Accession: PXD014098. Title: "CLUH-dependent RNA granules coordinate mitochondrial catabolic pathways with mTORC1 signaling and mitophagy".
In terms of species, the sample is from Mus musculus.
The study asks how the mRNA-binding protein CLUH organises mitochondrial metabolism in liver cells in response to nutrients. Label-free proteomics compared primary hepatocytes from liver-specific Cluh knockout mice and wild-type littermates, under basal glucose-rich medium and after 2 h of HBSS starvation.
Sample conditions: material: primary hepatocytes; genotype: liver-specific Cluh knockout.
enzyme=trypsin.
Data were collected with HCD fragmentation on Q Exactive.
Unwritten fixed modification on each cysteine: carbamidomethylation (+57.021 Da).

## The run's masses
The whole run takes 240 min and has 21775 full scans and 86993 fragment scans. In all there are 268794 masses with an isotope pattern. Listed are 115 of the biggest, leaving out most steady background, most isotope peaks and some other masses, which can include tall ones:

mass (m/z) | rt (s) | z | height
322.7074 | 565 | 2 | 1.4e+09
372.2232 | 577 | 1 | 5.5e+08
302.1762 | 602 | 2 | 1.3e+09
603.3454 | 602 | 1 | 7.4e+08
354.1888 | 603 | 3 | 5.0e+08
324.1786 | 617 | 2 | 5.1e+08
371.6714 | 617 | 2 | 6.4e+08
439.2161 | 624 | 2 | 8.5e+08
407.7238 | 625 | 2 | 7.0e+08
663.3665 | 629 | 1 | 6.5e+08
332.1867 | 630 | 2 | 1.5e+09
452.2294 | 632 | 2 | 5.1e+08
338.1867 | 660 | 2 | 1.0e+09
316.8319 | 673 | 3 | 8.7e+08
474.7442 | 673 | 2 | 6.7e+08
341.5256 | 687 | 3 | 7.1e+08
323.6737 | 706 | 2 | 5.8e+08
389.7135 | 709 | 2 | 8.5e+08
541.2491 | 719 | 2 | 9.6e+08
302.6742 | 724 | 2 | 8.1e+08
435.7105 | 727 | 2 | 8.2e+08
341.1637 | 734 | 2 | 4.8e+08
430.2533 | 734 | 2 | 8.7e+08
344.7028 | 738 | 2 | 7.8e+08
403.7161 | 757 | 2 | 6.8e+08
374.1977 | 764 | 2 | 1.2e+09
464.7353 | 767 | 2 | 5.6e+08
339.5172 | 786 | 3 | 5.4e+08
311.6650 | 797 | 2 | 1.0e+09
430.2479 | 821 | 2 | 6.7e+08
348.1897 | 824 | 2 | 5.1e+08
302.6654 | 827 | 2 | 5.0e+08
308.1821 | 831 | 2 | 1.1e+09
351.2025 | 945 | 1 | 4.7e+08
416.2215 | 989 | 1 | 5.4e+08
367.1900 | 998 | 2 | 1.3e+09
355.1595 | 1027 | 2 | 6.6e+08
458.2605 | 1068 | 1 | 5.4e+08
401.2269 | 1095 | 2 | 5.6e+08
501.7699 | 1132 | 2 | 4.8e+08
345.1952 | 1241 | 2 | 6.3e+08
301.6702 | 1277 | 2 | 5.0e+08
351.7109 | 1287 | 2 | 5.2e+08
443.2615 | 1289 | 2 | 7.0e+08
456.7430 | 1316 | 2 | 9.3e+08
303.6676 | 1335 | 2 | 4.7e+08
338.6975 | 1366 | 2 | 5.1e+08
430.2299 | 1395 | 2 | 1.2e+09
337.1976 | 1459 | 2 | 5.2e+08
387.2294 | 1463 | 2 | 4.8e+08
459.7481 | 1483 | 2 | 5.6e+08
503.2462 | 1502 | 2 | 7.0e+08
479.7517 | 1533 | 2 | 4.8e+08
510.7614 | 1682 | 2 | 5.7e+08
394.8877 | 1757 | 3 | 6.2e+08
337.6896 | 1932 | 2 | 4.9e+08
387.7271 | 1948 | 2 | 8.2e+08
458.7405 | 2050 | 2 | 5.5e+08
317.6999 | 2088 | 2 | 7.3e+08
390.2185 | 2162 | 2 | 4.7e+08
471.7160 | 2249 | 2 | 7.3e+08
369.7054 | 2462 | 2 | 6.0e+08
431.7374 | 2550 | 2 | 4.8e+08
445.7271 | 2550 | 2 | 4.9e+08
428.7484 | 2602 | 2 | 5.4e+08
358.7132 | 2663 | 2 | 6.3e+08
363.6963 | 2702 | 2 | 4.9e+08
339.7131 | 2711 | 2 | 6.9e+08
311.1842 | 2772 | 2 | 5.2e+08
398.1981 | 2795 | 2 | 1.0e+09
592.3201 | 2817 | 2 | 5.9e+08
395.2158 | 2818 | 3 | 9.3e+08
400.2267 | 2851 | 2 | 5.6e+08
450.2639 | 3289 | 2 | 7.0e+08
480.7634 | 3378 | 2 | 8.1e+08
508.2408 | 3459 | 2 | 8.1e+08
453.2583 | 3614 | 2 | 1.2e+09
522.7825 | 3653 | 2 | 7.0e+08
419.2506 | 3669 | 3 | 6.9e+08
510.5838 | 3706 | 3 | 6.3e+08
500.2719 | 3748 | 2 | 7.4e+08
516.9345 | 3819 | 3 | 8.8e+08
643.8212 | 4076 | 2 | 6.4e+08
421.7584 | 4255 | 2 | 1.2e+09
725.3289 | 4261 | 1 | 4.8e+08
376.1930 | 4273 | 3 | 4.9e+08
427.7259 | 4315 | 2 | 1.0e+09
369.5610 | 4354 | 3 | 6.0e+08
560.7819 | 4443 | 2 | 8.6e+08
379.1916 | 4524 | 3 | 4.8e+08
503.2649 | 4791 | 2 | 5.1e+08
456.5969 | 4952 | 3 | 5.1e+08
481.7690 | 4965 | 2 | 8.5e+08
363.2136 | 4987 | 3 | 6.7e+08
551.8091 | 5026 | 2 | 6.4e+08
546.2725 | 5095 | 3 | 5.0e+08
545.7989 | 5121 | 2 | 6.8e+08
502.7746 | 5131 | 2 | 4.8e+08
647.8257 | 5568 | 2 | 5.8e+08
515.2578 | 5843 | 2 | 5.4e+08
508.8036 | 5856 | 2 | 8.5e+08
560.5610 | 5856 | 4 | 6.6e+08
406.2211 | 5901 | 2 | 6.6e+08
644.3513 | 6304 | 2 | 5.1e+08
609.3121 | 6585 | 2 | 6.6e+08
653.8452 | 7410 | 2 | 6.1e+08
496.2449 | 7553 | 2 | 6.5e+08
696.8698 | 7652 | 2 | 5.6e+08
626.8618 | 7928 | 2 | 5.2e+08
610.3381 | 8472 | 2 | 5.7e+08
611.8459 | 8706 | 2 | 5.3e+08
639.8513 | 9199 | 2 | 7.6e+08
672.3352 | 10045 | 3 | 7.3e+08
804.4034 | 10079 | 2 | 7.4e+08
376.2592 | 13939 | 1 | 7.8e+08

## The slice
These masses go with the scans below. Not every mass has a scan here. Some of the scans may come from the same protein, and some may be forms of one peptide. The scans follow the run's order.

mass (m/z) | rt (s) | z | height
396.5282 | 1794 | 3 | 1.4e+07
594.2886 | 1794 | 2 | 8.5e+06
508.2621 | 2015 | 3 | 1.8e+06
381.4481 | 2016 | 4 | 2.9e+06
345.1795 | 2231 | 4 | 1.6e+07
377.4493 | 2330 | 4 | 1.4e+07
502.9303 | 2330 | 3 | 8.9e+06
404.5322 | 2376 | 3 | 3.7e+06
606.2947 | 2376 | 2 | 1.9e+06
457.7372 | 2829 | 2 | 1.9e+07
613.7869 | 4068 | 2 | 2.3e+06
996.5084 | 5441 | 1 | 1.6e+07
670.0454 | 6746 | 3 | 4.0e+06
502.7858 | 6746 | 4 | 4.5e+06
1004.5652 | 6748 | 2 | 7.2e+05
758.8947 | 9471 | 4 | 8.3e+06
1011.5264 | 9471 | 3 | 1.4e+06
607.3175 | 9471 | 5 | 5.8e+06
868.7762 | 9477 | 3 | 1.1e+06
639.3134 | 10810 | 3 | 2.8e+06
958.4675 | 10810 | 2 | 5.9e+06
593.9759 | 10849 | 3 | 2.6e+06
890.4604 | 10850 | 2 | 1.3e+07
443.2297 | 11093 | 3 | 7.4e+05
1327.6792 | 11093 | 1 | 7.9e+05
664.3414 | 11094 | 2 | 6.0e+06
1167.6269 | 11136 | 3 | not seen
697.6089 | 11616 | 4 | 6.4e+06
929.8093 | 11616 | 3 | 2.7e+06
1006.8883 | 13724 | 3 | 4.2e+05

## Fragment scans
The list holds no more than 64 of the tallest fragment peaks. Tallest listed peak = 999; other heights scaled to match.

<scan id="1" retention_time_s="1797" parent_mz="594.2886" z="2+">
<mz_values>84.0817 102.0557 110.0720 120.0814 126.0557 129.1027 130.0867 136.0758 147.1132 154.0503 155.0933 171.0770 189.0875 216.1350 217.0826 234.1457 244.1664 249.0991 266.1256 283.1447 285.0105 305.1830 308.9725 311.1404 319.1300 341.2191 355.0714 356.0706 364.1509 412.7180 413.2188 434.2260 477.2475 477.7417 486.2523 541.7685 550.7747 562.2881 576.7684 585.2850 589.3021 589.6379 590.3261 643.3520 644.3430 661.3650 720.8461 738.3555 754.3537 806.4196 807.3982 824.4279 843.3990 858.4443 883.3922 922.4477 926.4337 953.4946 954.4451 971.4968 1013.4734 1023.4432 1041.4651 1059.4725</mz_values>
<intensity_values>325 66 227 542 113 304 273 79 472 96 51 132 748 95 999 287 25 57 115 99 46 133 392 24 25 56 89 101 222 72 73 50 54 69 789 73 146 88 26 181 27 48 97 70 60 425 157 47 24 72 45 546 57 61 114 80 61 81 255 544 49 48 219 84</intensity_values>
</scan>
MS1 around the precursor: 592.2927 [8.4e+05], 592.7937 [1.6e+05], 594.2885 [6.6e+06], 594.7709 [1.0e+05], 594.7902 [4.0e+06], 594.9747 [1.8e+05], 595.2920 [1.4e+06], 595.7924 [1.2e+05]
Candidate: SEFYAREASK (near certain, 99%)
From: Acyl-coenzyme A thioesterase 3 (Acot3, Q9QYR7) (or a close relative)
Identified fragments:
217.0826  b2
486.2523  y8^2+
189.0875  a2
824.4279  y7
971.4968  y8
120.0814  immonium F
147.1132  y1
661.3650  y6
84.0817  immonium K-17
129.1027  y1-18
234.1457  y2
130.0867  y1-17
364.1509  b3
1041.4651  b9
585.2850  parent-18^2+
550.7747  y9^2+
305.1830  y3
883.3922  b7
283.1447  FY-28 internal
590.3261  y5
216.1350  y2-18
953.4946  y8-18
136.0758  immonium Y
413.2188  y7^2+ isotope
541.7685  y9-18^2+
806.4196  y7-18
412.7180  y7^2+
643.3520  y6-18
477.7417  y8-17^2+
102.0557  immonium E
644.3430  y6-17
477.2475  y8-18^2+
434.2260  y4
1013.4734  a9
807.3982  y7-17
311.1404  FY internal
754.3537  b6

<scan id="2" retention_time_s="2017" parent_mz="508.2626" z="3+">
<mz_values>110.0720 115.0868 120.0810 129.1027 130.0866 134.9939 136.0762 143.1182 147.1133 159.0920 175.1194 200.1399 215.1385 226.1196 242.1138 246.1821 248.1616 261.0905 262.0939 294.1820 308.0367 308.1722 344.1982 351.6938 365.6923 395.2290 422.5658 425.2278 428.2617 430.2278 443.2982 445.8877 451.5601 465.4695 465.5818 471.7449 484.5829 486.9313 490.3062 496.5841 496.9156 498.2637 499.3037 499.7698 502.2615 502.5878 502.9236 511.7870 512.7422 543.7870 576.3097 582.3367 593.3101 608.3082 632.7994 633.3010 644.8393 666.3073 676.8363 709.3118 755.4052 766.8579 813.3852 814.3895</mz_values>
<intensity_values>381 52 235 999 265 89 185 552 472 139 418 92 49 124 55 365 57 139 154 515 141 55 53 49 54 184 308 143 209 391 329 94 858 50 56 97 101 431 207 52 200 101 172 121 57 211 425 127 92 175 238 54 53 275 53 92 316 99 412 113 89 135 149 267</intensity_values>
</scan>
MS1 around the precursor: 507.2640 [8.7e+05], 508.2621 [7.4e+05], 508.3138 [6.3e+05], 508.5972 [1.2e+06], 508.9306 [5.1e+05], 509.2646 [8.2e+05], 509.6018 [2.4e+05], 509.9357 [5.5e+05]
Candidate: AVHERHFM(ox)APGVR (near certain, 99%)
From: Acyl-coenzyme A thioesterase 3 (Acot3, Q9QYR7) (or a close relative)
Identified fragments:
451.5601  y11^3+
143.1182  a2
486.9313  parent-64^3+
175.1194  y1
676.8363  y11^2+
110.0720  immonium H
644.8393  y11-64^2+
608.3082  y10^2+
576.3097  y10-64^2+
120.0810  immonium F
502.5878  parent-17^3+
428.2617  y4
543.7870  y9^2+
499.3037  y5
511.7870  y9-64^2+
226.1196  APG internal
484.5829  y12^3+
512.7422  b8^2+
502.2615  parent-18^3+
308.1722  b3
582.3367  y6-64
365.6923  b6^2+
593.3101  b5

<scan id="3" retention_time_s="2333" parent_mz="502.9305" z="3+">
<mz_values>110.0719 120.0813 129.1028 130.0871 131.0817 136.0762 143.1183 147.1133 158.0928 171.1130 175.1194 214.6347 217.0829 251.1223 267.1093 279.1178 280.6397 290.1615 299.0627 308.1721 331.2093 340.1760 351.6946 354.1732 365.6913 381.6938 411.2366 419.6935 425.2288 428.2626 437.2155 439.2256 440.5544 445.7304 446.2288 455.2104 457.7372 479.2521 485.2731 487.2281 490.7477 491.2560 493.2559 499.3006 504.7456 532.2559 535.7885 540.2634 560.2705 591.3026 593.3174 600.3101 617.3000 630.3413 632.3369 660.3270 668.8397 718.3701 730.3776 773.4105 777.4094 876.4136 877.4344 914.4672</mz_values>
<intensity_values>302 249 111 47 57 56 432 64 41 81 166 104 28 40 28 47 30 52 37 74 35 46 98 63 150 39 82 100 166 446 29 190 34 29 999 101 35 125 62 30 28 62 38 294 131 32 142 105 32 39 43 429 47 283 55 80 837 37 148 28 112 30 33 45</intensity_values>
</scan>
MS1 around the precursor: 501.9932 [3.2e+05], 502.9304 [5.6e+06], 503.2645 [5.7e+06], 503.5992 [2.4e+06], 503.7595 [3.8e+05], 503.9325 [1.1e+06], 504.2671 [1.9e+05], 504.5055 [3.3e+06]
Against scan 2, the neutral mass is about 16.00 Da lighter. Shared peaks include scan 2's b3, b5, b6^2+, y1, y4 and y5. Shifted by that mass, divided by the ion's charge: scan 2's b8^2+ to 504.7456, y9^2+ to 535.7885, y10^2+ to 600.3101, y11^2+ to 668.8397, y11^3+ to 446.2288.
Candidate: AVHERHFMAPGVR (near certain, 99%)
From: Acyl-coenzyme A thioesterase 3 (Acot3, Q9QYR7) (or a close relative)
Identified fragments:
446.2288  y11^3+
668.8397  y11^2+
428.2626  y4
143.1183  a2
600.3101  y10^2+
110.0719  immonium H
499.3006  y5
630.3413  y6
120.0813  immonium F
439.2256  b7^2+
175.1194  y1
365.6913  b6^2+
730.3776  b6
535.7885  y9^2+
504.7456  b8^2+
479.2521  y12^3+
777.4094  y7
540.2634  b9^2+
214.6347  y4^2+
411.2366  y4-17
171.1130  b2
660.3270  y11-17^2+
308.1721  b3
290.1615  b3-18
617.3000  b11^2+
279.1178  FM internal
914.4672  y8
593.3174  b5
158.0928  y1-17
251.1223  FM-28 internal
591.3026  y10-18^2+
718.3701  y12^2+
331.2093  y3
457.7372  y8^2+
560.2705  HERH internal
437.2155  b4
267.1093  HE internal

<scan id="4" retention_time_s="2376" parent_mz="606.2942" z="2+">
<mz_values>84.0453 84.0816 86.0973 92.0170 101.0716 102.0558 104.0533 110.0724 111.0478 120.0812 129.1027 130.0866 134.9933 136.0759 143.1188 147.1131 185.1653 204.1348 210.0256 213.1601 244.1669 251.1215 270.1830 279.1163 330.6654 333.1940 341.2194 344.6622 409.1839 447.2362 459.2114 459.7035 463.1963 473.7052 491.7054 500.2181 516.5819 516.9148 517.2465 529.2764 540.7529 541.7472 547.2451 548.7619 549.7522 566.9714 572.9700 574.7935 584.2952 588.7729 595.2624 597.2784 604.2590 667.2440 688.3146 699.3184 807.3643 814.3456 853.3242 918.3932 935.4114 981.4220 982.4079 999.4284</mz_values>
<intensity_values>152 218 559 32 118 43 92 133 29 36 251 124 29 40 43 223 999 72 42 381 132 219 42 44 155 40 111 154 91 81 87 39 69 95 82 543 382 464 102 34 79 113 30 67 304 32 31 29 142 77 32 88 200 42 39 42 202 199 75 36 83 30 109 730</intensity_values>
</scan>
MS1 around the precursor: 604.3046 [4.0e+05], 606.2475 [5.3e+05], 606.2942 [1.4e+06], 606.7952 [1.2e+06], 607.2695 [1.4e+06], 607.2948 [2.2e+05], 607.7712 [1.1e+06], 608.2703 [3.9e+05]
Candidate: LVGQDDHNWK (near certain, 99%)
From: Acyl-coenzyme A thioesterase 3 (Acot3, Q9QYR7) (or a close relative)
Identified fragments:
185.1653  a2
999.4284  y8
86.0973  immonium L/I
500.2181  y8^2+
213.1601  b2
549.7522  y9^2+
129.1027  y1-18
147.1131  y1
84.0816  immonium K-17
814.3456  y6
84.0453  immonium Q-17
584.2952  y4
110.0724  immonium H
130.0866  y1-17
101.0716  immonium Q
982.4079  y8-17
491.7054  y8-17^2+
447.2362  y3
540.7529  y9-18^2+
463.1963  y7-17^2+
270.1830  b3
699.3184  y5
333.1940  y2
981.4220  y8-18

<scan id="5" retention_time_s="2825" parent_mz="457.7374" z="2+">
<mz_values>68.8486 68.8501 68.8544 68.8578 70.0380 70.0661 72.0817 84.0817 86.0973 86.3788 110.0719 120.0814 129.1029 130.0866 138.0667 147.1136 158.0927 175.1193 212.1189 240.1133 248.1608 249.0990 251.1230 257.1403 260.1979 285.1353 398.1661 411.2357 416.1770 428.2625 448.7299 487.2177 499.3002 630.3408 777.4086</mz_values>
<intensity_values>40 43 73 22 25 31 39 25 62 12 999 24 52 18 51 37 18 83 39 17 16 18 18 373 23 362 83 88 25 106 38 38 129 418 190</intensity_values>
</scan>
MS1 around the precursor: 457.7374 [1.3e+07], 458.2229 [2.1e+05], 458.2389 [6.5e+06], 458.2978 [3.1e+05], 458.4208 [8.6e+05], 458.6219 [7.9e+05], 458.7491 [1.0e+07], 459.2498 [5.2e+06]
Compared with scan 3, this peptide measures about 592.31 Da lighter. Shared peaks include that scan's y1, y4, y5, y6 and y7.
Candidate: HFMAPGVR (near certain, 99%)
From: Acyl-coenzyme A thioesterase 3 (Acot3, Q9QYR7) (or a close relative)
Identified fragments:
110.0719  immonium H
630.3408  y6
257.1403  a2
285.1353  b2
777.4086  y7
499.3002  y5
428.2625  y4
411.2357  y4-17
398.1661  b3-18
175.1193  y1
72.0817  immonium V
448.7299  parent-18^2+
487.2177  b4
70.0661  immonium P
416.1770  b3
120.0814  immonium F
158.0927  y1-17

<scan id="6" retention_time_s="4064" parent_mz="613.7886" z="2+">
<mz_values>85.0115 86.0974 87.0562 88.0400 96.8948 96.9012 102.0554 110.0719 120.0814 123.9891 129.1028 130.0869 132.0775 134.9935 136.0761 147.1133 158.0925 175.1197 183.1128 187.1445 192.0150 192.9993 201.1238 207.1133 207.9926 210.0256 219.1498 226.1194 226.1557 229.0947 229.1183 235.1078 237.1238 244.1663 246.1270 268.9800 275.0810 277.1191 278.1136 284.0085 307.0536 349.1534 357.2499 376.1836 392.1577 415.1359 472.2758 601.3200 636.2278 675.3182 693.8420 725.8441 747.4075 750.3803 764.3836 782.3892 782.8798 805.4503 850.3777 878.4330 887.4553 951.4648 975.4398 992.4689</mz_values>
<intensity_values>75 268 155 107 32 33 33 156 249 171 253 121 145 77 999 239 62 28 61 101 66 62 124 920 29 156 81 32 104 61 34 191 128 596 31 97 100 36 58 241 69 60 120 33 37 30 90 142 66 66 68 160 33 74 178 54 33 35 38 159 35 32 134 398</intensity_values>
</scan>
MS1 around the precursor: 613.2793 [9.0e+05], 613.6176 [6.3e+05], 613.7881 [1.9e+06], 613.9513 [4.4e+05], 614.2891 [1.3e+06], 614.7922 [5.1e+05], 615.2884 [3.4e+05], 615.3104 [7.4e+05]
Candidate: AYNNYEDLPK (near certain, 99%)
From: Acyl-coenzyme A thioesterase 3 (Acot3, Q9QYR7)
Identified fragments:
136.0761  immonium Y
207.1133  a2
244.1663  y2
992.4689  y8
86.0974  immonium L/I
129.1028  y1-18
147.1133  y1
235.1078  b2
764.3836  y6
878.4330  y7
87.0562  immonium N
601.3200  y5
975.4398  y8-17
201.1238  DL-28 internal
130.0869  y1-17
357.2499  y3
88.0400  immonium D
226.1557  y2-18
472.2758  y4
229.0947  NN internal
349.1534  b3
278.1136  YN internal
392.1577  YNN internal
229.1183  DL internal
102.0554  immonium E

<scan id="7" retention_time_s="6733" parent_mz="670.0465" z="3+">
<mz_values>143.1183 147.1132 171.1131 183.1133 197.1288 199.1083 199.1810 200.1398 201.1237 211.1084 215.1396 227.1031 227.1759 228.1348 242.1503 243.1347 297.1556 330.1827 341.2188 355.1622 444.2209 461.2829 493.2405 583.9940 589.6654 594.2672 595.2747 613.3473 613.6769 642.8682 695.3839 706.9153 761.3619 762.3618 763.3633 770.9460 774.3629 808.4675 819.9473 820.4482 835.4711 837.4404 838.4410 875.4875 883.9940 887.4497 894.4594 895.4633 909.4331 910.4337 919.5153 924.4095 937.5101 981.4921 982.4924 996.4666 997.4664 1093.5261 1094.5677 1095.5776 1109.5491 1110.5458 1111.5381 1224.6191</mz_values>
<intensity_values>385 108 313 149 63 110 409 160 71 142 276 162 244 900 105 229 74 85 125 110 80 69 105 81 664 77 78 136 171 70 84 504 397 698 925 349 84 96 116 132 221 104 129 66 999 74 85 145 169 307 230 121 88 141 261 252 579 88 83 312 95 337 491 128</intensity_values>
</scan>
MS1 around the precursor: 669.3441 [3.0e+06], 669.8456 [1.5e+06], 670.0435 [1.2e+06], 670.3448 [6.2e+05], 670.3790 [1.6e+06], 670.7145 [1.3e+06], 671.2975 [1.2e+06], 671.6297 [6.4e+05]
Candidate: GLAPEQPVTLRSVLRDEK (very likely, 90%)
From: Acyl-coenzyme A thioesterase 3 (Acot3, Q9QYR7) (or a close relative)
Identified fragments:
883.9940  y15^2+
589.6654  y15^3+
706.9153  y12^2+
143.1183  a2
770.9460  y13^2+
171.1131  b2
919.5153  y16^2+
835.4711  y14^2+
613.6769  y16^3+ isotope
613.3473  y16^3+
355.1622  PEQ internal
147.1132  y1
242.1503  b3
875.4875  y15-17^2+

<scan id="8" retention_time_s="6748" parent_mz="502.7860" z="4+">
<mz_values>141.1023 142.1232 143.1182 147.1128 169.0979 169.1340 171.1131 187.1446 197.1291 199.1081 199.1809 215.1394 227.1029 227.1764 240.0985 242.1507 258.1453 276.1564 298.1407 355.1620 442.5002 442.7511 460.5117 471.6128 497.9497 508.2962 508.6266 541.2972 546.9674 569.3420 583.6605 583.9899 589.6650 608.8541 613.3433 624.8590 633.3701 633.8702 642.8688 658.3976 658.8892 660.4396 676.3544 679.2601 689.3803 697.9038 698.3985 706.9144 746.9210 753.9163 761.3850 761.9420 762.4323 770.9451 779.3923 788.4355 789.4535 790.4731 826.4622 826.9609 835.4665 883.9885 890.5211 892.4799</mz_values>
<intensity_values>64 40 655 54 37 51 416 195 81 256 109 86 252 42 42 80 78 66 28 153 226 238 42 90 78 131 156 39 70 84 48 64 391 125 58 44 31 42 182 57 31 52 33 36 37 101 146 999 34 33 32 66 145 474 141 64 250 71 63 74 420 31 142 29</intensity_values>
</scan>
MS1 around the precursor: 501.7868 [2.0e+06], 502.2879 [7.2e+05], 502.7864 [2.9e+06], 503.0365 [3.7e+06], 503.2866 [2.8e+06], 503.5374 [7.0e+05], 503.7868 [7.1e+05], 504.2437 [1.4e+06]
The same neutral mass as scan 7, at another charge and at about the same time. Recurring here: that scan's b3, y1, y12^2+, y13^2+, y14^2+, y15^2+, y15^3+ and y16^3+.
Candidate: GLAPEQPVTLRSVLRDEK (near certain, 99%)
From: Acyl-coenzyme A thioesterase 3 (Acot3, Q9QYR7) (or a close relative)
Identified fragments:
706.9144  y12^2+
143.1182  a2
770.9451  y13^2+
835.4665  y14^2+
171.1131  b2
589.6650  y15^3+
199.1081  PE-28 internal
227.1029  PE internal
442.7511  y15^4+ isotope
442.5002  y15^4+
187.1446  TL-28 internal
355.1620  PEQ internal
698.3985  y12-17^2+
762.4323  y13-17^2+
608.8541  y10^2+
697.9038  y12-18^2+
471.6128  y12^3+
215.1394  TL internal
197.1291  PV internal
242.1507  b3
258.1453  y2-18
826.9609  y14-17^2+
276.1564  y2
761.9420  y13-18^2+
141.1023  AP-28 internal
826.4622  y14-18^2+
613.3433  y16^3+
147.1128  y1
169.1340  PV-28 internal
169.0979  AP internal
883.9885  y15^2+
298.1407  APE internal

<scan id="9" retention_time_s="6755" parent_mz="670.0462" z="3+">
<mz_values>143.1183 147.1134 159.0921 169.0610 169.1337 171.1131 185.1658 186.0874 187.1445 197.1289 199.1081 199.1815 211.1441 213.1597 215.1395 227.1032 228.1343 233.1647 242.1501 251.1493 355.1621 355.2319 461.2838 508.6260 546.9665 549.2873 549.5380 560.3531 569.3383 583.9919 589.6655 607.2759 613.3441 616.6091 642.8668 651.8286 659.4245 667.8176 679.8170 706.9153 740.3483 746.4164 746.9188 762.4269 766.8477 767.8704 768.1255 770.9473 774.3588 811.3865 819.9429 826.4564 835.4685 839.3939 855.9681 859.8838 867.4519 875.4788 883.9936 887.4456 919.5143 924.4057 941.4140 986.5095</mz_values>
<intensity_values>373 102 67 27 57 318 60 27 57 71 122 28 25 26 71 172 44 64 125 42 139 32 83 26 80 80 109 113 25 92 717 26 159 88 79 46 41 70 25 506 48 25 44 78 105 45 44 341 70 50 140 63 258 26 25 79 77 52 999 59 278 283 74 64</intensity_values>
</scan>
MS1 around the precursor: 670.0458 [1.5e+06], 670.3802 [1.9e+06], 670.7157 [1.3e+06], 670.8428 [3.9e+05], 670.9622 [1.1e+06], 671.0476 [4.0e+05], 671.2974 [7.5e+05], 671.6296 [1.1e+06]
The same precursor as scan 7 and at about the same time. Shared peaks include that scan's y1, y12^2+, y13^2+, y14^2+, y15^2+, y15^3+, y16^2+ and y16^3+.
Candidate: GLAPEQPVTLRSVLRDEK (very likely, 90%)
From: Acyl-coenzyme A thioesterase 3 (Acot3, Q9QYR7) (or a close relative)
Identified fragments:
883.9936  y15^2+
589.6655  y15^3+
706.9153  y12^2+
143.1183  a2
770.9473  y13^2+
171.1131  b2
919.5143  y16^2+
835.4685  y14^2+
227.1032  PE internal
613.3441  y16^3+
355.1621  PEQ internal
242.1501  b3
199.1081  PE-28 internal
147.1134  y1
762.4269  y13-17^2+
215.1395  TL internal
197.1289  PV internal
826.4564  y14-18^2+
185.1658  VL-28 internal
187.1445  TL-28 internal
169.1337  PV-28 internal
213.1597  VL internal

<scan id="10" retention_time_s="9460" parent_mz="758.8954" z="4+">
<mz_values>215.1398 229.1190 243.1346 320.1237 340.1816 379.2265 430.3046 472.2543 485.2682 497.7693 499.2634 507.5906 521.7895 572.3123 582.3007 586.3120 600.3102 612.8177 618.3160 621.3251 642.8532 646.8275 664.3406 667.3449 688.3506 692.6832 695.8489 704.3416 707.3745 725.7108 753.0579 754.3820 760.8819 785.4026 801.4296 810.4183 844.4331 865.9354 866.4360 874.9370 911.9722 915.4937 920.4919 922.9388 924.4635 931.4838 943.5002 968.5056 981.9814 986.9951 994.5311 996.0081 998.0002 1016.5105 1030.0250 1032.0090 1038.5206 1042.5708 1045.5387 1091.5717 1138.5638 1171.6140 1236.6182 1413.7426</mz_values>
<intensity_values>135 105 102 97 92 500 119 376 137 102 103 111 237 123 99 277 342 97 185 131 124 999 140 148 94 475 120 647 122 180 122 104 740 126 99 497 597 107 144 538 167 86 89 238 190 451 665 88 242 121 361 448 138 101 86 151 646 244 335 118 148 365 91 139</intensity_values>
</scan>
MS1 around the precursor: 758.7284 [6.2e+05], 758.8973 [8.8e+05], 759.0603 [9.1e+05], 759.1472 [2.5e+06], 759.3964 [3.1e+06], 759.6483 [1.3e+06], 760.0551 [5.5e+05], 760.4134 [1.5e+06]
Candidate: RDVQTPFVVELEVLDGHEPDGGQRLAR (near certain, 99%)
From: Acyl-coenzyme A thioesterase 3 (Acot3, Q9QYR7)
Identified fragments:
646.8275  y12^2+
760.8819  y14^2+
943.5002  b8
704.3416  y13^2+
844.4331  b7
874.9370  y16^2+
379.2265  y7^2+
810.4183  y15^2+
931.4838  y17^2+
996.0081  y18^2+
472.2543  b8^2+
1171.6140  b10
600.3102  b5
1045.5387  y19^2+
586.3120  b10^2+
1042.5708  b9
521.7895  b9^2+
618.3160  y11^2+
1138.5638  b20^2+
866.4360  y16-18^2+ isotope
664.3406  y18^3+
1413.7426  b12
485.2682  y9^2+
215.1398  y5^3+
621.3251  y17^3+
642.8532  b11^2+
572.3123  a5
707.3745  b12^2+
986.9951  y18-18^2+
507.5906  y14^3+
865.9354  y16-18^2+
229.1190  VE internal
499.2634  b4
243.1346  EL internal
582.3007  b5-18
340.1816  b6-18^2+

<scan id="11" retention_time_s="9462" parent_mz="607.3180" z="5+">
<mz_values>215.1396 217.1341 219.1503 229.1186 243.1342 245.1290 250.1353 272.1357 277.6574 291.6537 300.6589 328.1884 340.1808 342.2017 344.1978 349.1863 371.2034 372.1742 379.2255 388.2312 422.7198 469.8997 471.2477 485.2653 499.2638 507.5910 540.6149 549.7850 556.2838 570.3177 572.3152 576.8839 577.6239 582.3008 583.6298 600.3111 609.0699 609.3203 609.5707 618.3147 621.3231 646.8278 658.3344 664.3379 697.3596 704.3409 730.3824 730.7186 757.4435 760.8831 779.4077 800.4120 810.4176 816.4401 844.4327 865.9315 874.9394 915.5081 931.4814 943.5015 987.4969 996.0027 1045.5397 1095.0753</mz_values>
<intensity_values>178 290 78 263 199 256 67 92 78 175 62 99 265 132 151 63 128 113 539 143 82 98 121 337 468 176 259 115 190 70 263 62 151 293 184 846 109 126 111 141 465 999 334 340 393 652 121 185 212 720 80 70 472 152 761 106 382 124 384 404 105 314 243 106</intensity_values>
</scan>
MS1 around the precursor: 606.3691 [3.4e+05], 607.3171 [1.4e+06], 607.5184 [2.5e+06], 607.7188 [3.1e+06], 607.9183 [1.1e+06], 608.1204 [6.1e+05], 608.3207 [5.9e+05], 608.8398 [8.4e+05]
Same neutral mass as scan 10, in a different charge state and at about the same time. Recurring here: scan 10's y14^3+, y15^2+, y16^2+, y17^2+, y17^3+, y18^2+, y18^3+ and y19^2+.
Candidate: RDVQTPFVVELEVLDGHEPDGGQRLAR (near certain, 99%)
From: Acyl-coenzyme A thioesterase 3 (Acot3, Q9QYR7)
Identified fragments:
646.8278  y12^2+
600.3111  b5
844.4327  b7
760.8831  y14^2+
704.3409  y13^2+
379.2255  y7^2+
810.4176  y15^2+
499.2638  b4
621.3231  y17^3+
943.5015  b8
697.3596  b6
931.4814  y17^2+
874.9394  y16^2+
664.3379  y18^3+
485.2653  y9^2+
996.0027  y18^2+
582.3008  b5-18
217.1341  PF-28 internal
340.1808  b6-18^2+
229.1186  VE internal
572.3152  a5
540.6149  y15^3+
245.1290  PF internal
1045.5397  y19^2+
757.4435  y7
243.1342  EL internal
730.7186  y20^3+ isotope
583.6298  y16^3+
215.1396  y5^3+
507.5910  y14^3+
291.6537  b5-18^2+
816.4401  a7
344.1978  PFV internal
618.3147  y11^2+
342.2017  y6-17^2+
371.2034  b3
915.5081  a8
471.2477  VELE internal
730.3824  y20^3+
549.7850  y10^2+
372.1742  ELE internal
865.9315  y16-18^2+
1095.0753  y20^2+
987.4969  y18-17^2+
328.1884  VVE internal
469.8997  y13^3+
272.1357  b2
422.7198  b7^2+
779.4077  y21^3+
250.1353  b4^2+
349.1863  b6^2+
300.6589  b5^2+

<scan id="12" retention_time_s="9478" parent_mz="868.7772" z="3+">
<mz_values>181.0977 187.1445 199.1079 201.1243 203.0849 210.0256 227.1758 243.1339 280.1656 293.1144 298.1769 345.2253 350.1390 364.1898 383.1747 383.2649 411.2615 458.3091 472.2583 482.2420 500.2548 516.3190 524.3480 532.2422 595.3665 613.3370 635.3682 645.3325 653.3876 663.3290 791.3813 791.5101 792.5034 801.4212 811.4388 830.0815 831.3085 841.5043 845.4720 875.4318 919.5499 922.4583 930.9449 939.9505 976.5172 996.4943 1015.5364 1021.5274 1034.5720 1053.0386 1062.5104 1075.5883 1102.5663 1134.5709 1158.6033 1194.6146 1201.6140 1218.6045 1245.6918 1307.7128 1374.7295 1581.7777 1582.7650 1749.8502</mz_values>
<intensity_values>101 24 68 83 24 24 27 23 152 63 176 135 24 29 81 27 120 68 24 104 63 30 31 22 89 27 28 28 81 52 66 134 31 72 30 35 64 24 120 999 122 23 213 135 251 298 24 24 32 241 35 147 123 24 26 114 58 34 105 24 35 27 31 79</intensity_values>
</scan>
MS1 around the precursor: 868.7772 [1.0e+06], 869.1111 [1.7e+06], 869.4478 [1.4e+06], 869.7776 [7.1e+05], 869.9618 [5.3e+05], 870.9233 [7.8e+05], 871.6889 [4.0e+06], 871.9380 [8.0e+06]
Candidate: MAPTVILEPAGGCLCDQPVHIAVR (near certain, 99%)
From: Acyl-coenzyme A thioesterase 3 (Acot3, Q9QYR7)
Identified fragments:
875.4318  y16^2+
996.4943  y18^2+
1053.0386  y19^2+
930.9449  y17-18^2+
298.1769  PTV internal
280.1656  PTV-18 internal
345.2253  y3
939.9505  y17^2+
1102.5663  y20^2+
919.5499  y8
411.2615  PTVI internal
1194.6146  y10
482.2420  b5-18
181.0977  PT-18 internal
595.3665  y5
201.1243  TV internal
383.1747  b4-18
653.3876  PTVILE internal
1749.8502  y16
801.4212  y22^3+
199.1079  PT internal
458.3091  y4
791.3813  y14^2+
500.2548  b5
1201.6140  y22^2+
1034.5720  y9
524.3480  PTVIL internal
1581.7777  y14
613.3370  b6
227.1758  IL internal
472.2583  a5
203.0849  b2
243.1339  LE internal

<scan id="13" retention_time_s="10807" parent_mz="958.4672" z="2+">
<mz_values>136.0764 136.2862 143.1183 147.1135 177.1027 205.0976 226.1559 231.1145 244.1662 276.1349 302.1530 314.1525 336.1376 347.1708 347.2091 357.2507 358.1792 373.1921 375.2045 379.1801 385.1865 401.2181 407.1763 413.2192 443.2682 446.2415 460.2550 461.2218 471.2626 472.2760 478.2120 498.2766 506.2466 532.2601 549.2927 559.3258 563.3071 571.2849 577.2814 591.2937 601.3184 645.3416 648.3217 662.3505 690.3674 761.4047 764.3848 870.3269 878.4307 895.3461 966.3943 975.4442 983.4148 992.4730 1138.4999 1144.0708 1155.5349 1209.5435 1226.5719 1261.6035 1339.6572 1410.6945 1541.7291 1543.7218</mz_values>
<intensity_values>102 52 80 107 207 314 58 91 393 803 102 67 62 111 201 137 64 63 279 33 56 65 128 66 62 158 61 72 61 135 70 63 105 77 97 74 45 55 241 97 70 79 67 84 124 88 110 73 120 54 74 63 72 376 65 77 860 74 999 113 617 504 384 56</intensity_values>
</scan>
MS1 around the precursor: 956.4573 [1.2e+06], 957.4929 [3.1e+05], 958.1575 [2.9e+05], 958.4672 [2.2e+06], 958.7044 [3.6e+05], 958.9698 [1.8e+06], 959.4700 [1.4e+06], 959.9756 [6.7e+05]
Relative to scan 6, the neutral mass is about 689.36 Da heavier. Shared peaks include scan 6's y1, y2, y3, y4, y5, y6, y7 and y8.
Candidate: GFAVMALAYNNYEDLPK (near certain, 99%)
From: Acyl-coenzyme A thioesterase 3 (Acot3, Q9QYR7)
Identified fragments:
1226.5719  y10
1155.5349  y9
276.1349  b3
1339.6572  y11
1410.6945  y12
244.1662  y2
1541.7291  y13
992.4730  y8
205.0976  b2
375.2045  b4
577.2814  b6
177.1027  a2
347.2091  a4
357.2507  y3
472.2760  y4
690.3674  b7
878.4307  y7
764.3848  y6
147.1135  y1
506.2466  b5
136.0764  immonium Y
302.1530  AVM internal
761.4047  b8
1209.5435  y10-17
601.3184  y5
1138.4999  y9-17
373.1921  AVMA internal
975.4442  y8-17
226.1559  y2-18

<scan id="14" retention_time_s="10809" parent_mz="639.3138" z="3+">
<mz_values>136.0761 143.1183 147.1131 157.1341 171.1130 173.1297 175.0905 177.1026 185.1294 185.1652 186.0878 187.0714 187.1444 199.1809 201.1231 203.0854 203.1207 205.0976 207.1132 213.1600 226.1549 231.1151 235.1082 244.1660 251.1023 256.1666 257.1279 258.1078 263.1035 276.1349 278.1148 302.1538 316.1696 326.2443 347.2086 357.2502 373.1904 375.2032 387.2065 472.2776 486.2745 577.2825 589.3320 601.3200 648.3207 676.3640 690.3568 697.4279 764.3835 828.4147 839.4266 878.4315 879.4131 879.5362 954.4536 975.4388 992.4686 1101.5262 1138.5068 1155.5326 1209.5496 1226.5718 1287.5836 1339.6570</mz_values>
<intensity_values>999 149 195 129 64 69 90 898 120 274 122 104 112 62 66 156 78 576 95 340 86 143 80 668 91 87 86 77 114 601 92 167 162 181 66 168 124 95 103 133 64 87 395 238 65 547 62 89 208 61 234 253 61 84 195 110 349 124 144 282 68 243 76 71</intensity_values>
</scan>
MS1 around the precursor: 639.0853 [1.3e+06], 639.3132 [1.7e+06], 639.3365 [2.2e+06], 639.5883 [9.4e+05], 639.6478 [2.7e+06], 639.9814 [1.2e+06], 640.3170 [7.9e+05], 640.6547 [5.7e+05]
Same neutral mass as scan 13, in a different charge state and at about the same time. Shared peaks include that scan's y4, y5, y6, y7, y8, y9, y10 and y11.
Candidate: GFAVMALAYNNYEDLPK (near certain, 99%)
From: Acyl-coenzyme A thioesterase 3 (Acot3, Q9QYR7)
Identified fragments:
136.0761  immonium Y
177.1026  a2
244.1660  y2
276.1349  b3
205.0976  b2
992.4686  y8
1155.5326  y9
878.4315  y7
1226.5718  y10
601.3200  y5
764.3835  y6
147.1131  y1
357.2502  y3
302.1538  AVM internal
316.1696  MAL internal
203.0854  MA internal
143.1183  AV-28 internal
1138.5068  y9-17
231.1151  VM internal
472.2776  y4
157.1341  AL-28 internal
373.1904  AVMA internal
185.1294  AL internal
975.4388  y8-17
387.2065  MALA internal
375.2032  b4
207.1132  AY-28 internal
278.1148  YN internal
175.0905  MA-28 internal
256.1666  ALA internal
577.2825  b6
226.1549  y2-18
235.1082  AY internal
203.1207  VM-28 internal
1339.6570  y11
1209.5496  y10-17
347.2086  a4
171.1130  AV internal
Further peaks fit a co-eluting peptide: VLILGSGGLSIGQAGEFDYSGSQAVK, charge 4, m/z 639.09; its peaks: b2 213.1600, b3 326.2443, y6 589.3320, y7 676.3640, b8 697.4279, y8 839.4266, y9 954.4536, y10 1101.5262, y12 1287.5836

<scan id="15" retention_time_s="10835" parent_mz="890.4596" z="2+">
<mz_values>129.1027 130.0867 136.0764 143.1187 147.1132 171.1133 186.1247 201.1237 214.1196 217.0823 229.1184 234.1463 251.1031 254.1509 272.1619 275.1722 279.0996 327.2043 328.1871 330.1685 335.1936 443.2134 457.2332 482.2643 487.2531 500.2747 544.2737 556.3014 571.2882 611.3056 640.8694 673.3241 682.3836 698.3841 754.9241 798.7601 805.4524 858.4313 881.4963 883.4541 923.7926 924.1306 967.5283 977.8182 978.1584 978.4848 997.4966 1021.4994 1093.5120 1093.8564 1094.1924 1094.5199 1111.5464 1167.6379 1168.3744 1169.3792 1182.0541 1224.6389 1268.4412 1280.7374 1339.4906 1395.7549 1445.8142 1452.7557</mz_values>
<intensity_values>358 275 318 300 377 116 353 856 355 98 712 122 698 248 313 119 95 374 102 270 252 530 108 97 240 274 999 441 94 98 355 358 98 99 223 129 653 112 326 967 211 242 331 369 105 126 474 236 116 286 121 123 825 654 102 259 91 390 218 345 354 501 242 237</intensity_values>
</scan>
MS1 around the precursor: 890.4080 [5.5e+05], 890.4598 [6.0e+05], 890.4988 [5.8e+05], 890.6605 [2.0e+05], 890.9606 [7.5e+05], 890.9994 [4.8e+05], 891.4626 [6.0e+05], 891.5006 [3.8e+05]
Candidate: DIVDLLNNPLEGPDQK (near certain, 99%)
From: Acyl-coenzyme A thioesterase 3 (Acot3, Q9QYR7)
Identified fragments:
544.2737  y5
883.4541  y8
201.1237  a2
1111.5464  y10
229.1184  b2
443.2134  b4
997.4966  y9
556.3014  b5
1224.6389  y11
147.1132  y1
673.3241  y6
129.1027  y1-18
130.0867  y1-17
487.2531  y4
1452.7557  y13
1094.5199  y10-17
275.1722  y2
328.1871  b3

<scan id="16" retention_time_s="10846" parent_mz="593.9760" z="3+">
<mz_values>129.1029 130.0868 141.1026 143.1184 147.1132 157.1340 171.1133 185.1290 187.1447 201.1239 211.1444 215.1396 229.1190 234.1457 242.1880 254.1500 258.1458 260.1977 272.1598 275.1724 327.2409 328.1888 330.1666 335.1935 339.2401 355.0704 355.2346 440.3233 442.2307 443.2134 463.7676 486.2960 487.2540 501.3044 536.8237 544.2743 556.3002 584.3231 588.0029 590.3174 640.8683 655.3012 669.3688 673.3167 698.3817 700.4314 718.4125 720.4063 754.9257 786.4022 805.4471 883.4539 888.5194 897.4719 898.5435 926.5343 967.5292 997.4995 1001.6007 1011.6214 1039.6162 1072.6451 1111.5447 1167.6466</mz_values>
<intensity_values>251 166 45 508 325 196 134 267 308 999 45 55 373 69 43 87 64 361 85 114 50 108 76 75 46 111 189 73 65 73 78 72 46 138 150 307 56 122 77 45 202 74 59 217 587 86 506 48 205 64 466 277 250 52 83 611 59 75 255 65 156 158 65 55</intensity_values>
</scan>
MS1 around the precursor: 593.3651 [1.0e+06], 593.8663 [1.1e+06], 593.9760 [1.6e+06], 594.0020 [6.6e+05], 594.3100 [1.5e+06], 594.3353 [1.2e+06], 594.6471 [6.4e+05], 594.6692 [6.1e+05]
Same neutral mass as scan 15, at another charge and at about the same time. The peaks in common include that scan's y1, y2, y4, y5, y6, y8, y9 and y10.
Candidate: DIVDLLNNPLEGPDQK (near certain, 99%)
From: Acyl-coenzyme A thioesterase 3 (Acot3, Q9QYR7)
Identified fragments:
201.1239  a2
229.1190  b2
147.1132  y1
544.2743  y5
883.4539  y8
129.1029  y1-18
673.3167  y6
130.0868  y1-17
275.1724  y2
328.1888  b3
997.4995  y9
655.3012  y6-18
443.2134  b4
442.2307  y8^2+
1111.5447  y10
786.4022  y7
258.1458  y2-17
556.3002  b5
897.4719  b8
487.2540  y4

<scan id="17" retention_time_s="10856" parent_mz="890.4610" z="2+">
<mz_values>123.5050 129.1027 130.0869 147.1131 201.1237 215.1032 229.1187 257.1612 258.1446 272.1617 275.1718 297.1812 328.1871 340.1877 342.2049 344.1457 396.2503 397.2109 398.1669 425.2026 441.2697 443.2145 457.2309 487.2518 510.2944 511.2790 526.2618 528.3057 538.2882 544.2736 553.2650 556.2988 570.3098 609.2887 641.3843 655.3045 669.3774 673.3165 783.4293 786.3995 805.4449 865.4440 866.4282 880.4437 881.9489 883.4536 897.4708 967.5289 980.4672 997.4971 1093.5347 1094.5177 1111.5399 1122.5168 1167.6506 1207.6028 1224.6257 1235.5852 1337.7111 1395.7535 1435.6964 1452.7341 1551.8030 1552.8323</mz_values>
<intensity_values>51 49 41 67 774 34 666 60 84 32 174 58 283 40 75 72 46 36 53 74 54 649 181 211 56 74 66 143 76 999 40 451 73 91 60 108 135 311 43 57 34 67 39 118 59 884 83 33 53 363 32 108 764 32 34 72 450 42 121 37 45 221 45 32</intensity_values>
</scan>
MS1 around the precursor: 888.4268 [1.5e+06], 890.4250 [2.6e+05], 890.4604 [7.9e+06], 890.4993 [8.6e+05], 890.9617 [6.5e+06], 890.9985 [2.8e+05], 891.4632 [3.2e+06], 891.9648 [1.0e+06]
The same neutral mass as scan 16, in a different charge state and at about the same time. Shared peaks include that scan's y2, y4, y5, y6, y7, y8, y9 and y10.
Candidate: DIVDLLNNPLEGPDQK (near certain, 99%)
From: Acyl-coenzyme A thioesterase 3 (Acot3, Q9QYR7)
Identified fragments:
544.2736  y5
883.4536  y8
201.1237  a2
1111.5399  y10
229.1187  b2
443.2145  b4
556.2988  b5
1224.6257  y11
997.4971  y9
673.3165  y6
328.1871  b3
1452.7341  y13
487.2518  y4
275.1718  y2
528.3057  a5
669.3774  b6
1337.7111  y12
880.4437  b8-17
1094.5177  y10-17
655.3045  y6-18
609.2887  PLEGPD internal
258.1446  y2-17
897.4708  b8
538.2882  b5-18
342.2049  DLL internal
425.2026  b4-18
1207.6028  y11-17
865.4440  y8-18
147.1131  y1
526.2618  y5-18
257.1612  y2-18
641.3843  a6
881.9489  parent-17^2+
786.3995  y7
441.2697  IVDL internal
980.4672  y9-17
398.1669  GPDQ internal
129.1027  y1-18
1551.8030  y14
1435.6964  y13-17
783.4293  b7
130.0869  y1-17
340.1877  PLE internal
866.4282  y8-17
397.2109  PLEG internal
215.1032  VD internal
1093.5347  y10-18

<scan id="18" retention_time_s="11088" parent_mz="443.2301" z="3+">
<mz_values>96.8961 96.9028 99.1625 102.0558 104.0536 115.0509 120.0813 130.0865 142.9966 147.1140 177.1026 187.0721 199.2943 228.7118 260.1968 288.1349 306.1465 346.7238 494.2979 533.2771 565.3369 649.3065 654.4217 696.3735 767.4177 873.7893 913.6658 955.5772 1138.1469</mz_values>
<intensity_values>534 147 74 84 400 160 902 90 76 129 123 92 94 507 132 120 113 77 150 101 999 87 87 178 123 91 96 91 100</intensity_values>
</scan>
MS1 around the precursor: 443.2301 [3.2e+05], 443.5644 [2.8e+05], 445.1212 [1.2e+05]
Candidate: GGELGFAMASFLK (near certain, 99%)
From: Acyl-coenzyme A thioesterase 3 (Acot3, Q9QYR7)
Identified fragments:
565.3369  y5
120.0813  immonium F
104.0536  immonium M
696.3735  y6
115.0509  b2
494.2979  y4
260.1968  y2
147.1140  y1
767.4177  y7
288.1349  ASF-18 internal
306.1465  ASF internal
187.0721  GE internal
130.0865  y1-17
102.0558  immonium E

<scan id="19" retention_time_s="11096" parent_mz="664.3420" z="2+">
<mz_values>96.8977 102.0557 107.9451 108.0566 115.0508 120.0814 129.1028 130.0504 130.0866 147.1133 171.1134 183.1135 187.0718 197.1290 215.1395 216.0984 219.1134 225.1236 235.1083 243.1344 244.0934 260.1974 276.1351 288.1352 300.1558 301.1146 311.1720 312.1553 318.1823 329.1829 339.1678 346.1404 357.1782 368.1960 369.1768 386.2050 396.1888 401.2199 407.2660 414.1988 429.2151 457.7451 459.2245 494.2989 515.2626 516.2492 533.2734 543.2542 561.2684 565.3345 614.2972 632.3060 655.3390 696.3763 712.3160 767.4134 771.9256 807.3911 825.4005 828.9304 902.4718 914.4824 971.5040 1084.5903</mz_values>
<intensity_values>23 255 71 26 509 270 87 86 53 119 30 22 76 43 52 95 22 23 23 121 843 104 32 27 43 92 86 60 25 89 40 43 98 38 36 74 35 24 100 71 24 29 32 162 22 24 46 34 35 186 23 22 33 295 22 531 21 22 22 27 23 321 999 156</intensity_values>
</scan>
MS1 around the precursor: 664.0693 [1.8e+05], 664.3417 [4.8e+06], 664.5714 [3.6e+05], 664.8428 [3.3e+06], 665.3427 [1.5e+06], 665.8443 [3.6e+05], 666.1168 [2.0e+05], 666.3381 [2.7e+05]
The same neutral mass as scan 18, at another charge and at about the same time. Recurring here: that scan's b2, y1, y2, y4, y5, y6 and y7.
Candidate: GGELGFAMASFLK (near certain, 99%)
From: Acyl-coenzyme A thioesterase 3 (Acot3, Q9QYR7)
Identified fragments:
971.5040  y9
244.0934  b3
767.4134  y7
115.0508  b2
914.4824  y8
696.3763  y6
120.0814  immonium F
102.0557  immonium E
565.3345  y5
494.2989  y4
1084.5903  y10
243.1344  EL internal
147.1133  y1
260.1974  y2
407.2660  y3
357.1782  b4
216.0984  a3
329.1829  a4
129.1028  y1-18
187.0718  GE internal
386.2050  a5
414.1988  b5
130.0866  y1-17
215.1395  EL-28 internal
533.2734  a6
300.1558  GEL internal
339.1678  b4-18
561.2684  b6
396.1888  b5-18
543.2542  b6-18
655.3390  parent-18^2+
276.1351  GFA internal
171.1134  LG internal
457.7451  y8^2+
318.1823  LGF internal
225.1236  EL-18 internal
235.1083  SF internal
614.2972  b7-18
219.1134  FA internal
632.3060  b7

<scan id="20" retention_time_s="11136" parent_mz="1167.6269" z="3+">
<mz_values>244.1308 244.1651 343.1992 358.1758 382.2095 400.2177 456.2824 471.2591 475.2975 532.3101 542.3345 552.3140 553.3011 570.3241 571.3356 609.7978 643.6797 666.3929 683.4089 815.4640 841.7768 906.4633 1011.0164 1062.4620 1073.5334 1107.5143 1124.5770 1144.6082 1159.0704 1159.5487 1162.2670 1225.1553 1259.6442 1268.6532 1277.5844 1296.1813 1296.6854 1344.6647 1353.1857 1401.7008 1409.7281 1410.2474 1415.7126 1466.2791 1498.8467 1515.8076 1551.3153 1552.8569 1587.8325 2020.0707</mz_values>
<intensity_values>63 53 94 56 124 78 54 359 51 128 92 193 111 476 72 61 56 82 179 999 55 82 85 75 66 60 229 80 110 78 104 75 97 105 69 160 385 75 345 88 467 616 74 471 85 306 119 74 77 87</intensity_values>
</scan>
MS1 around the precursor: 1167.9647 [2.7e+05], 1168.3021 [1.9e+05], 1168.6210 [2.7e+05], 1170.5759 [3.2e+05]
Candidate: NITAAVIINGSISNIGGNLQYKDETVPSVGINTK (very likely, 90%)
From: Acyl-coenzyme A thioesterase 3 (Acot3, Q9QYR7)
Identified fragments:
815.4640  y8
570.3241  b6
1466.2791  y28^2+
1409.7281  y27^2+
1296.6854  y25^2+ isotope
471.2591  b5
1353.1857  y26^2+
1515.8076  y29^2+
552.3140  b6-18
683.4089  b7
1296.1813  y25^2+
532.3101  y5
382.2095  b4-18
1551.3153  y30^2+
553.3011  b6-17
1159.0704  y22-17^2+
1259.6442  y12
343.1992  TAAV internal
666.3929  b7-17
1144.6082  y11
400.2177  b4
1344.6647  y26-17^2+
244.1308  KD internal

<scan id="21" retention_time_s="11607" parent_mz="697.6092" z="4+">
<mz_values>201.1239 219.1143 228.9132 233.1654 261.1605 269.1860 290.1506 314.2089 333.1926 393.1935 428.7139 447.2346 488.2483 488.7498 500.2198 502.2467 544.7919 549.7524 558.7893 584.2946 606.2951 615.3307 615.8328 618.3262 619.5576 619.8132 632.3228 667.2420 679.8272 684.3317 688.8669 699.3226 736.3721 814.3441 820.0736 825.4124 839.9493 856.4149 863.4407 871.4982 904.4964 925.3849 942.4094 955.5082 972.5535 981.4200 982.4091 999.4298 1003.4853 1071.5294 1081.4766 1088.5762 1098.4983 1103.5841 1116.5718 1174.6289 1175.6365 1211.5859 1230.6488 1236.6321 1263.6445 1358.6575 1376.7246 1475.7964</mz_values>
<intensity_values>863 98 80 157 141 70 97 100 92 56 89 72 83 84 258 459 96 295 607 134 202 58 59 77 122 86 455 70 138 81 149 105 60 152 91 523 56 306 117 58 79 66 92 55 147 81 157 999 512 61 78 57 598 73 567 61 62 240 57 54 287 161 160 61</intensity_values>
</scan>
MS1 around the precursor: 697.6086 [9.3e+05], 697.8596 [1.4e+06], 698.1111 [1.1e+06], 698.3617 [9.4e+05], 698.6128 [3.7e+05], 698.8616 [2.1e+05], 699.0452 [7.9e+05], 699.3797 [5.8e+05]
Against scan 4, the neutral mass is about 1575.83 Da heavier. Recurring here: that scan's y2, y3, y4, y5, y6, y8, y8^2+ and y9^2+.
Candidate: SLIPVERSDTAFLFLVGQDDHNWK (near certain, 99%)
From: Acyl-coenzyme A thioesterase 3 (Acot3, Q9QYR7)
Identified fragments:
999.4298  y8
201.1239  b2
1098.4983  y9
825.4124  y21^3+
549.7524  y9^2+
500.2198  y8^2+
1211.5859  y10
606.2951  y10^2+
1358.6575  y11
233.1654  FL-28 internal
982.4091  y8-17
814.3441  y6
261.1605  FL internal
679.8272  y11^2+
584.2946  y4
699.3226  y5
314.2089  b3
219.1143  AF internal
942.4094  y7
333.1926  y2
684.3317  PVERSD internal
981.4200  y8-18
1081.4766  y9-17
447.2346  y3
925.3849  y7-17
736.3721  y12^2+

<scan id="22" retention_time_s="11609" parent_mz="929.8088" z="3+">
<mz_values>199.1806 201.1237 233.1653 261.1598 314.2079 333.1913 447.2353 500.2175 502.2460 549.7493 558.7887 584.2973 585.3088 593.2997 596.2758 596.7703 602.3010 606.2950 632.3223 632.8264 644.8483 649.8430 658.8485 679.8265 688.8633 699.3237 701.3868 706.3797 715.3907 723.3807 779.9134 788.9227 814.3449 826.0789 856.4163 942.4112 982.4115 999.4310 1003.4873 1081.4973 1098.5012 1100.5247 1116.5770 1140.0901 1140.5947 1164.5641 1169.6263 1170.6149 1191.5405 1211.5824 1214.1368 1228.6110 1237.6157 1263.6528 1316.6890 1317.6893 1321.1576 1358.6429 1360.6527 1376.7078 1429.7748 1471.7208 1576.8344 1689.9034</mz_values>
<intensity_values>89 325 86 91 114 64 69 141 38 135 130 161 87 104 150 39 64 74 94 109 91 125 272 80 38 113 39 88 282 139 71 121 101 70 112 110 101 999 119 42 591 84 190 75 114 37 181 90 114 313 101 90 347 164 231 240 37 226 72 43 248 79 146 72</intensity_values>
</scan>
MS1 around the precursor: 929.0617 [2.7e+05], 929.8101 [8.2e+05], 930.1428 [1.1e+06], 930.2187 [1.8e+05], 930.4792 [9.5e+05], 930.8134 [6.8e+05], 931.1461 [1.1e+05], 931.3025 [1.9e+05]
Same neutral mass as scan 21, at another charge and at about the same time. The peaks in common include scan 21's y8, y8^2+, y9, y9^2+, y10, y10^2+, y11 and y11^2+.
Candidate: SLIPVERSDTAFLFLVGQDDHNWK (near certain, 99%)
From: Acyl-coenzyme A thioesterase 3 (Acot3, Q9QYR7)
Identified fragments:
999.4310  y8
1098.5012  y9
1237.6157  y21^2+
201.1237  b2
1211.5824  y10
715.3907  b13^2+
658.8485  b12^2+
1429.7748  b13
1317.6893  b12 isotope
1316.6890  b12
1358.6429  y11
1169.6263  b11
584.2973  y4
1576.8344  b14
500.2175  y8^2+
549.7493  y9^2+
649.8430  b12-18^2+
788.9227  b14^2+
314.2079  b3
699.3237  y5
942.4112  y7
814.3449  y6
982.4115  y8-17
261.1598  FL internal
1228.6110  y21-18^2+
706.3797  b13-18^2+
585.3088  b11^2+
233.1653  FL-28 internal
679.8265  y11^2+
1471.7208  y12
606.2950  y10^2+
1689.9034  b15
779.9134  b14-18^2+
447.2353  y3
333.1913  y2
1321.1576  b23^2+

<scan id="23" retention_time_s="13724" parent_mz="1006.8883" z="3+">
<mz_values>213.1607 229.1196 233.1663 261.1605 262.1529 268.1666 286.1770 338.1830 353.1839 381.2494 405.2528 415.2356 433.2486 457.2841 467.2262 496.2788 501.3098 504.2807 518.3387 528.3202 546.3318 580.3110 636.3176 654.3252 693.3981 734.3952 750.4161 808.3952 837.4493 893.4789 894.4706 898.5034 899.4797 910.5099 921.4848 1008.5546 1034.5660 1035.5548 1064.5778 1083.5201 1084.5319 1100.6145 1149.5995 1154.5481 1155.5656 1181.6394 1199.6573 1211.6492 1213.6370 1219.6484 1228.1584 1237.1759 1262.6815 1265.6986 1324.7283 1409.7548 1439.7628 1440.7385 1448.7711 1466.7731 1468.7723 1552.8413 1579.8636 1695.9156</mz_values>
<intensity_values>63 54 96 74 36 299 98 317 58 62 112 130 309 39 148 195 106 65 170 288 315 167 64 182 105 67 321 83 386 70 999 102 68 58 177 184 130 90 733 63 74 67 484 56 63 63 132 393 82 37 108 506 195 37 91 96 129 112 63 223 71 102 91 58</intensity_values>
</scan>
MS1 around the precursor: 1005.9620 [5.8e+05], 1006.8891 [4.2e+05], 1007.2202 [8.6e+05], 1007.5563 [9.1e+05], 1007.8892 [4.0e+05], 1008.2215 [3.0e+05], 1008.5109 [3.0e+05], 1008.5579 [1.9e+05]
Candidate: ATLFLPPGTGPFPGIIDLFGIGSGLLEYR (near certain, 99%)
From: Acyl-coenzyme A thioesterase 3 (Acot3, Q9QYR7)
Identified fragments:
894.4706  y8
1064.5778  y10
1237.1759  y24^2+
1211.6492  y11
837.4493  y7
750.4161  y6
338.1830  y2
546.3318  b5
433.2486  b4
268.1666  b3-18
528.3202  b5-18
496.2788  PGIID internal
518.3387  a5
580.3110  y4
467.2262  y3
1199.6573  b12
1034.5660  b11-18
415.2356  b4-18
1439.7628  y13
405.2528  a4
1228.1584  y24-18^2+
693.3981  y5
1552.8413  y14
898.5034  b9
286.1770  b3
233.1663  LF-28 internal
1324.7283  y12
261.1605  LF internal
504.2807  y9^2+
1181.6394  b12-18
381.2494  PGII internal
353.1839  PPGT internal
910.5099  y17^2+
229.1196  ID internal

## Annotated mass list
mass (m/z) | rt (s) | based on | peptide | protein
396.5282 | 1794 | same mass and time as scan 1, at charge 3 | SEFYAREASK | Acot3 (or a close relative)
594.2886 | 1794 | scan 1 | SEFYAREASK | Acot3 (or a close relative)
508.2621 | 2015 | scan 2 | AVHERHFM(ox)APGVR | Acot3 (or a close relative)
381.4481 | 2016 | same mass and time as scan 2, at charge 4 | AVHERHFM(ox)APGVR | Acot3 (or a close relative)
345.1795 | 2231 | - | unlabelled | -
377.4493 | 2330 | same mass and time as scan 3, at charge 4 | AVHERHFMAPGVR | Acot3 (or a close relative)
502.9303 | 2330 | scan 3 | AVHERHFMAPGVR | Acot3 (or a close relative)
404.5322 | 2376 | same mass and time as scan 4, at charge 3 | LVGQDDHNWK | Acot3 (or a close relative)
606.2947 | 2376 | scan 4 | LVGQDDHNWK | Acot3 (or a close relative)
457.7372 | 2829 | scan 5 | HFMAPGVR | Acot3 (or a close relative)
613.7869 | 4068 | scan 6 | AYNNYEDLPK | Acot3
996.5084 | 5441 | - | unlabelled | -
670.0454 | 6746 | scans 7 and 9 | GLAPEQPVTLRSVLRDEK | Acot3 (or a close relative)
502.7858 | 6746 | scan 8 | GLAPEQPVTLRSVLRDEK | Acot3 (or a close relative)
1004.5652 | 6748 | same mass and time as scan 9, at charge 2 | GLAPEQPVTLRSVLRDEK | Acot3 (or a close relative)
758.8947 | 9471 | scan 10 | RDVQTPFVVELEVLDGHEPDGGQRLAR | Acot3
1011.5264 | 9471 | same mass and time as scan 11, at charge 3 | RDVQTPFVVELEVLDGHEPDGGQRLAR | Acot3
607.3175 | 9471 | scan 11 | RDVQTPFVVELEVLDGHEPDGGQRLAR | Acot3
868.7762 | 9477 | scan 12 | MAPTVILEPAGGCLCDQPVHIAVR | Acot3
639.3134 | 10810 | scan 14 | GFAVMALAYNNYEDLPK | Acot3
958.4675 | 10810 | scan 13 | GFAVMALAYNNYEDLPK | Acot3
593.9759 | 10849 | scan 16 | DIVDLLNNPLEGPDQK | Acot3
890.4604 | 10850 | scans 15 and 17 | DIVDLLNNPLEGPDQK | Acot3
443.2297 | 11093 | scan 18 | GGELGFAMASFLK | Acot3
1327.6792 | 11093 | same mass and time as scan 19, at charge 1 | GGELGFAMASFLK | Acot3
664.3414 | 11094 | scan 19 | GGELGFAMASFLK | Acot3
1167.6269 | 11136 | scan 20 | NITAAVIINGSISNIGGNLQYKDETVPSVGINTK | Acot3
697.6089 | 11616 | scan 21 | SLIPVERSDTAFLFLVGQDDHNWK | Acot3
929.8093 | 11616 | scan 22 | SLIPVERSDTAFLFLVGQDDHNWK | Acot3
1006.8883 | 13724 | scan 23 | ATLFLPPGTGPFPGIIDLFGIGSGLLEYR | Acot3

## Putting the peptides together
- Scans 1, 2, 3, 4, 5, 6, 7, 8, 9, 10, 11, 12, 13, 14, 15, 16, 17, 18, 19, 20, 21, 22 and 23: 14 peptides of Acyl-coenzyme A thioesterase 3 (Acot3, Q9QYR7). These scans cover residues 12-53, 107-146, 157-185, 193-209, 245-291 and 302-351 of its 432 residues. 5 of the peptides could also come from a close relative.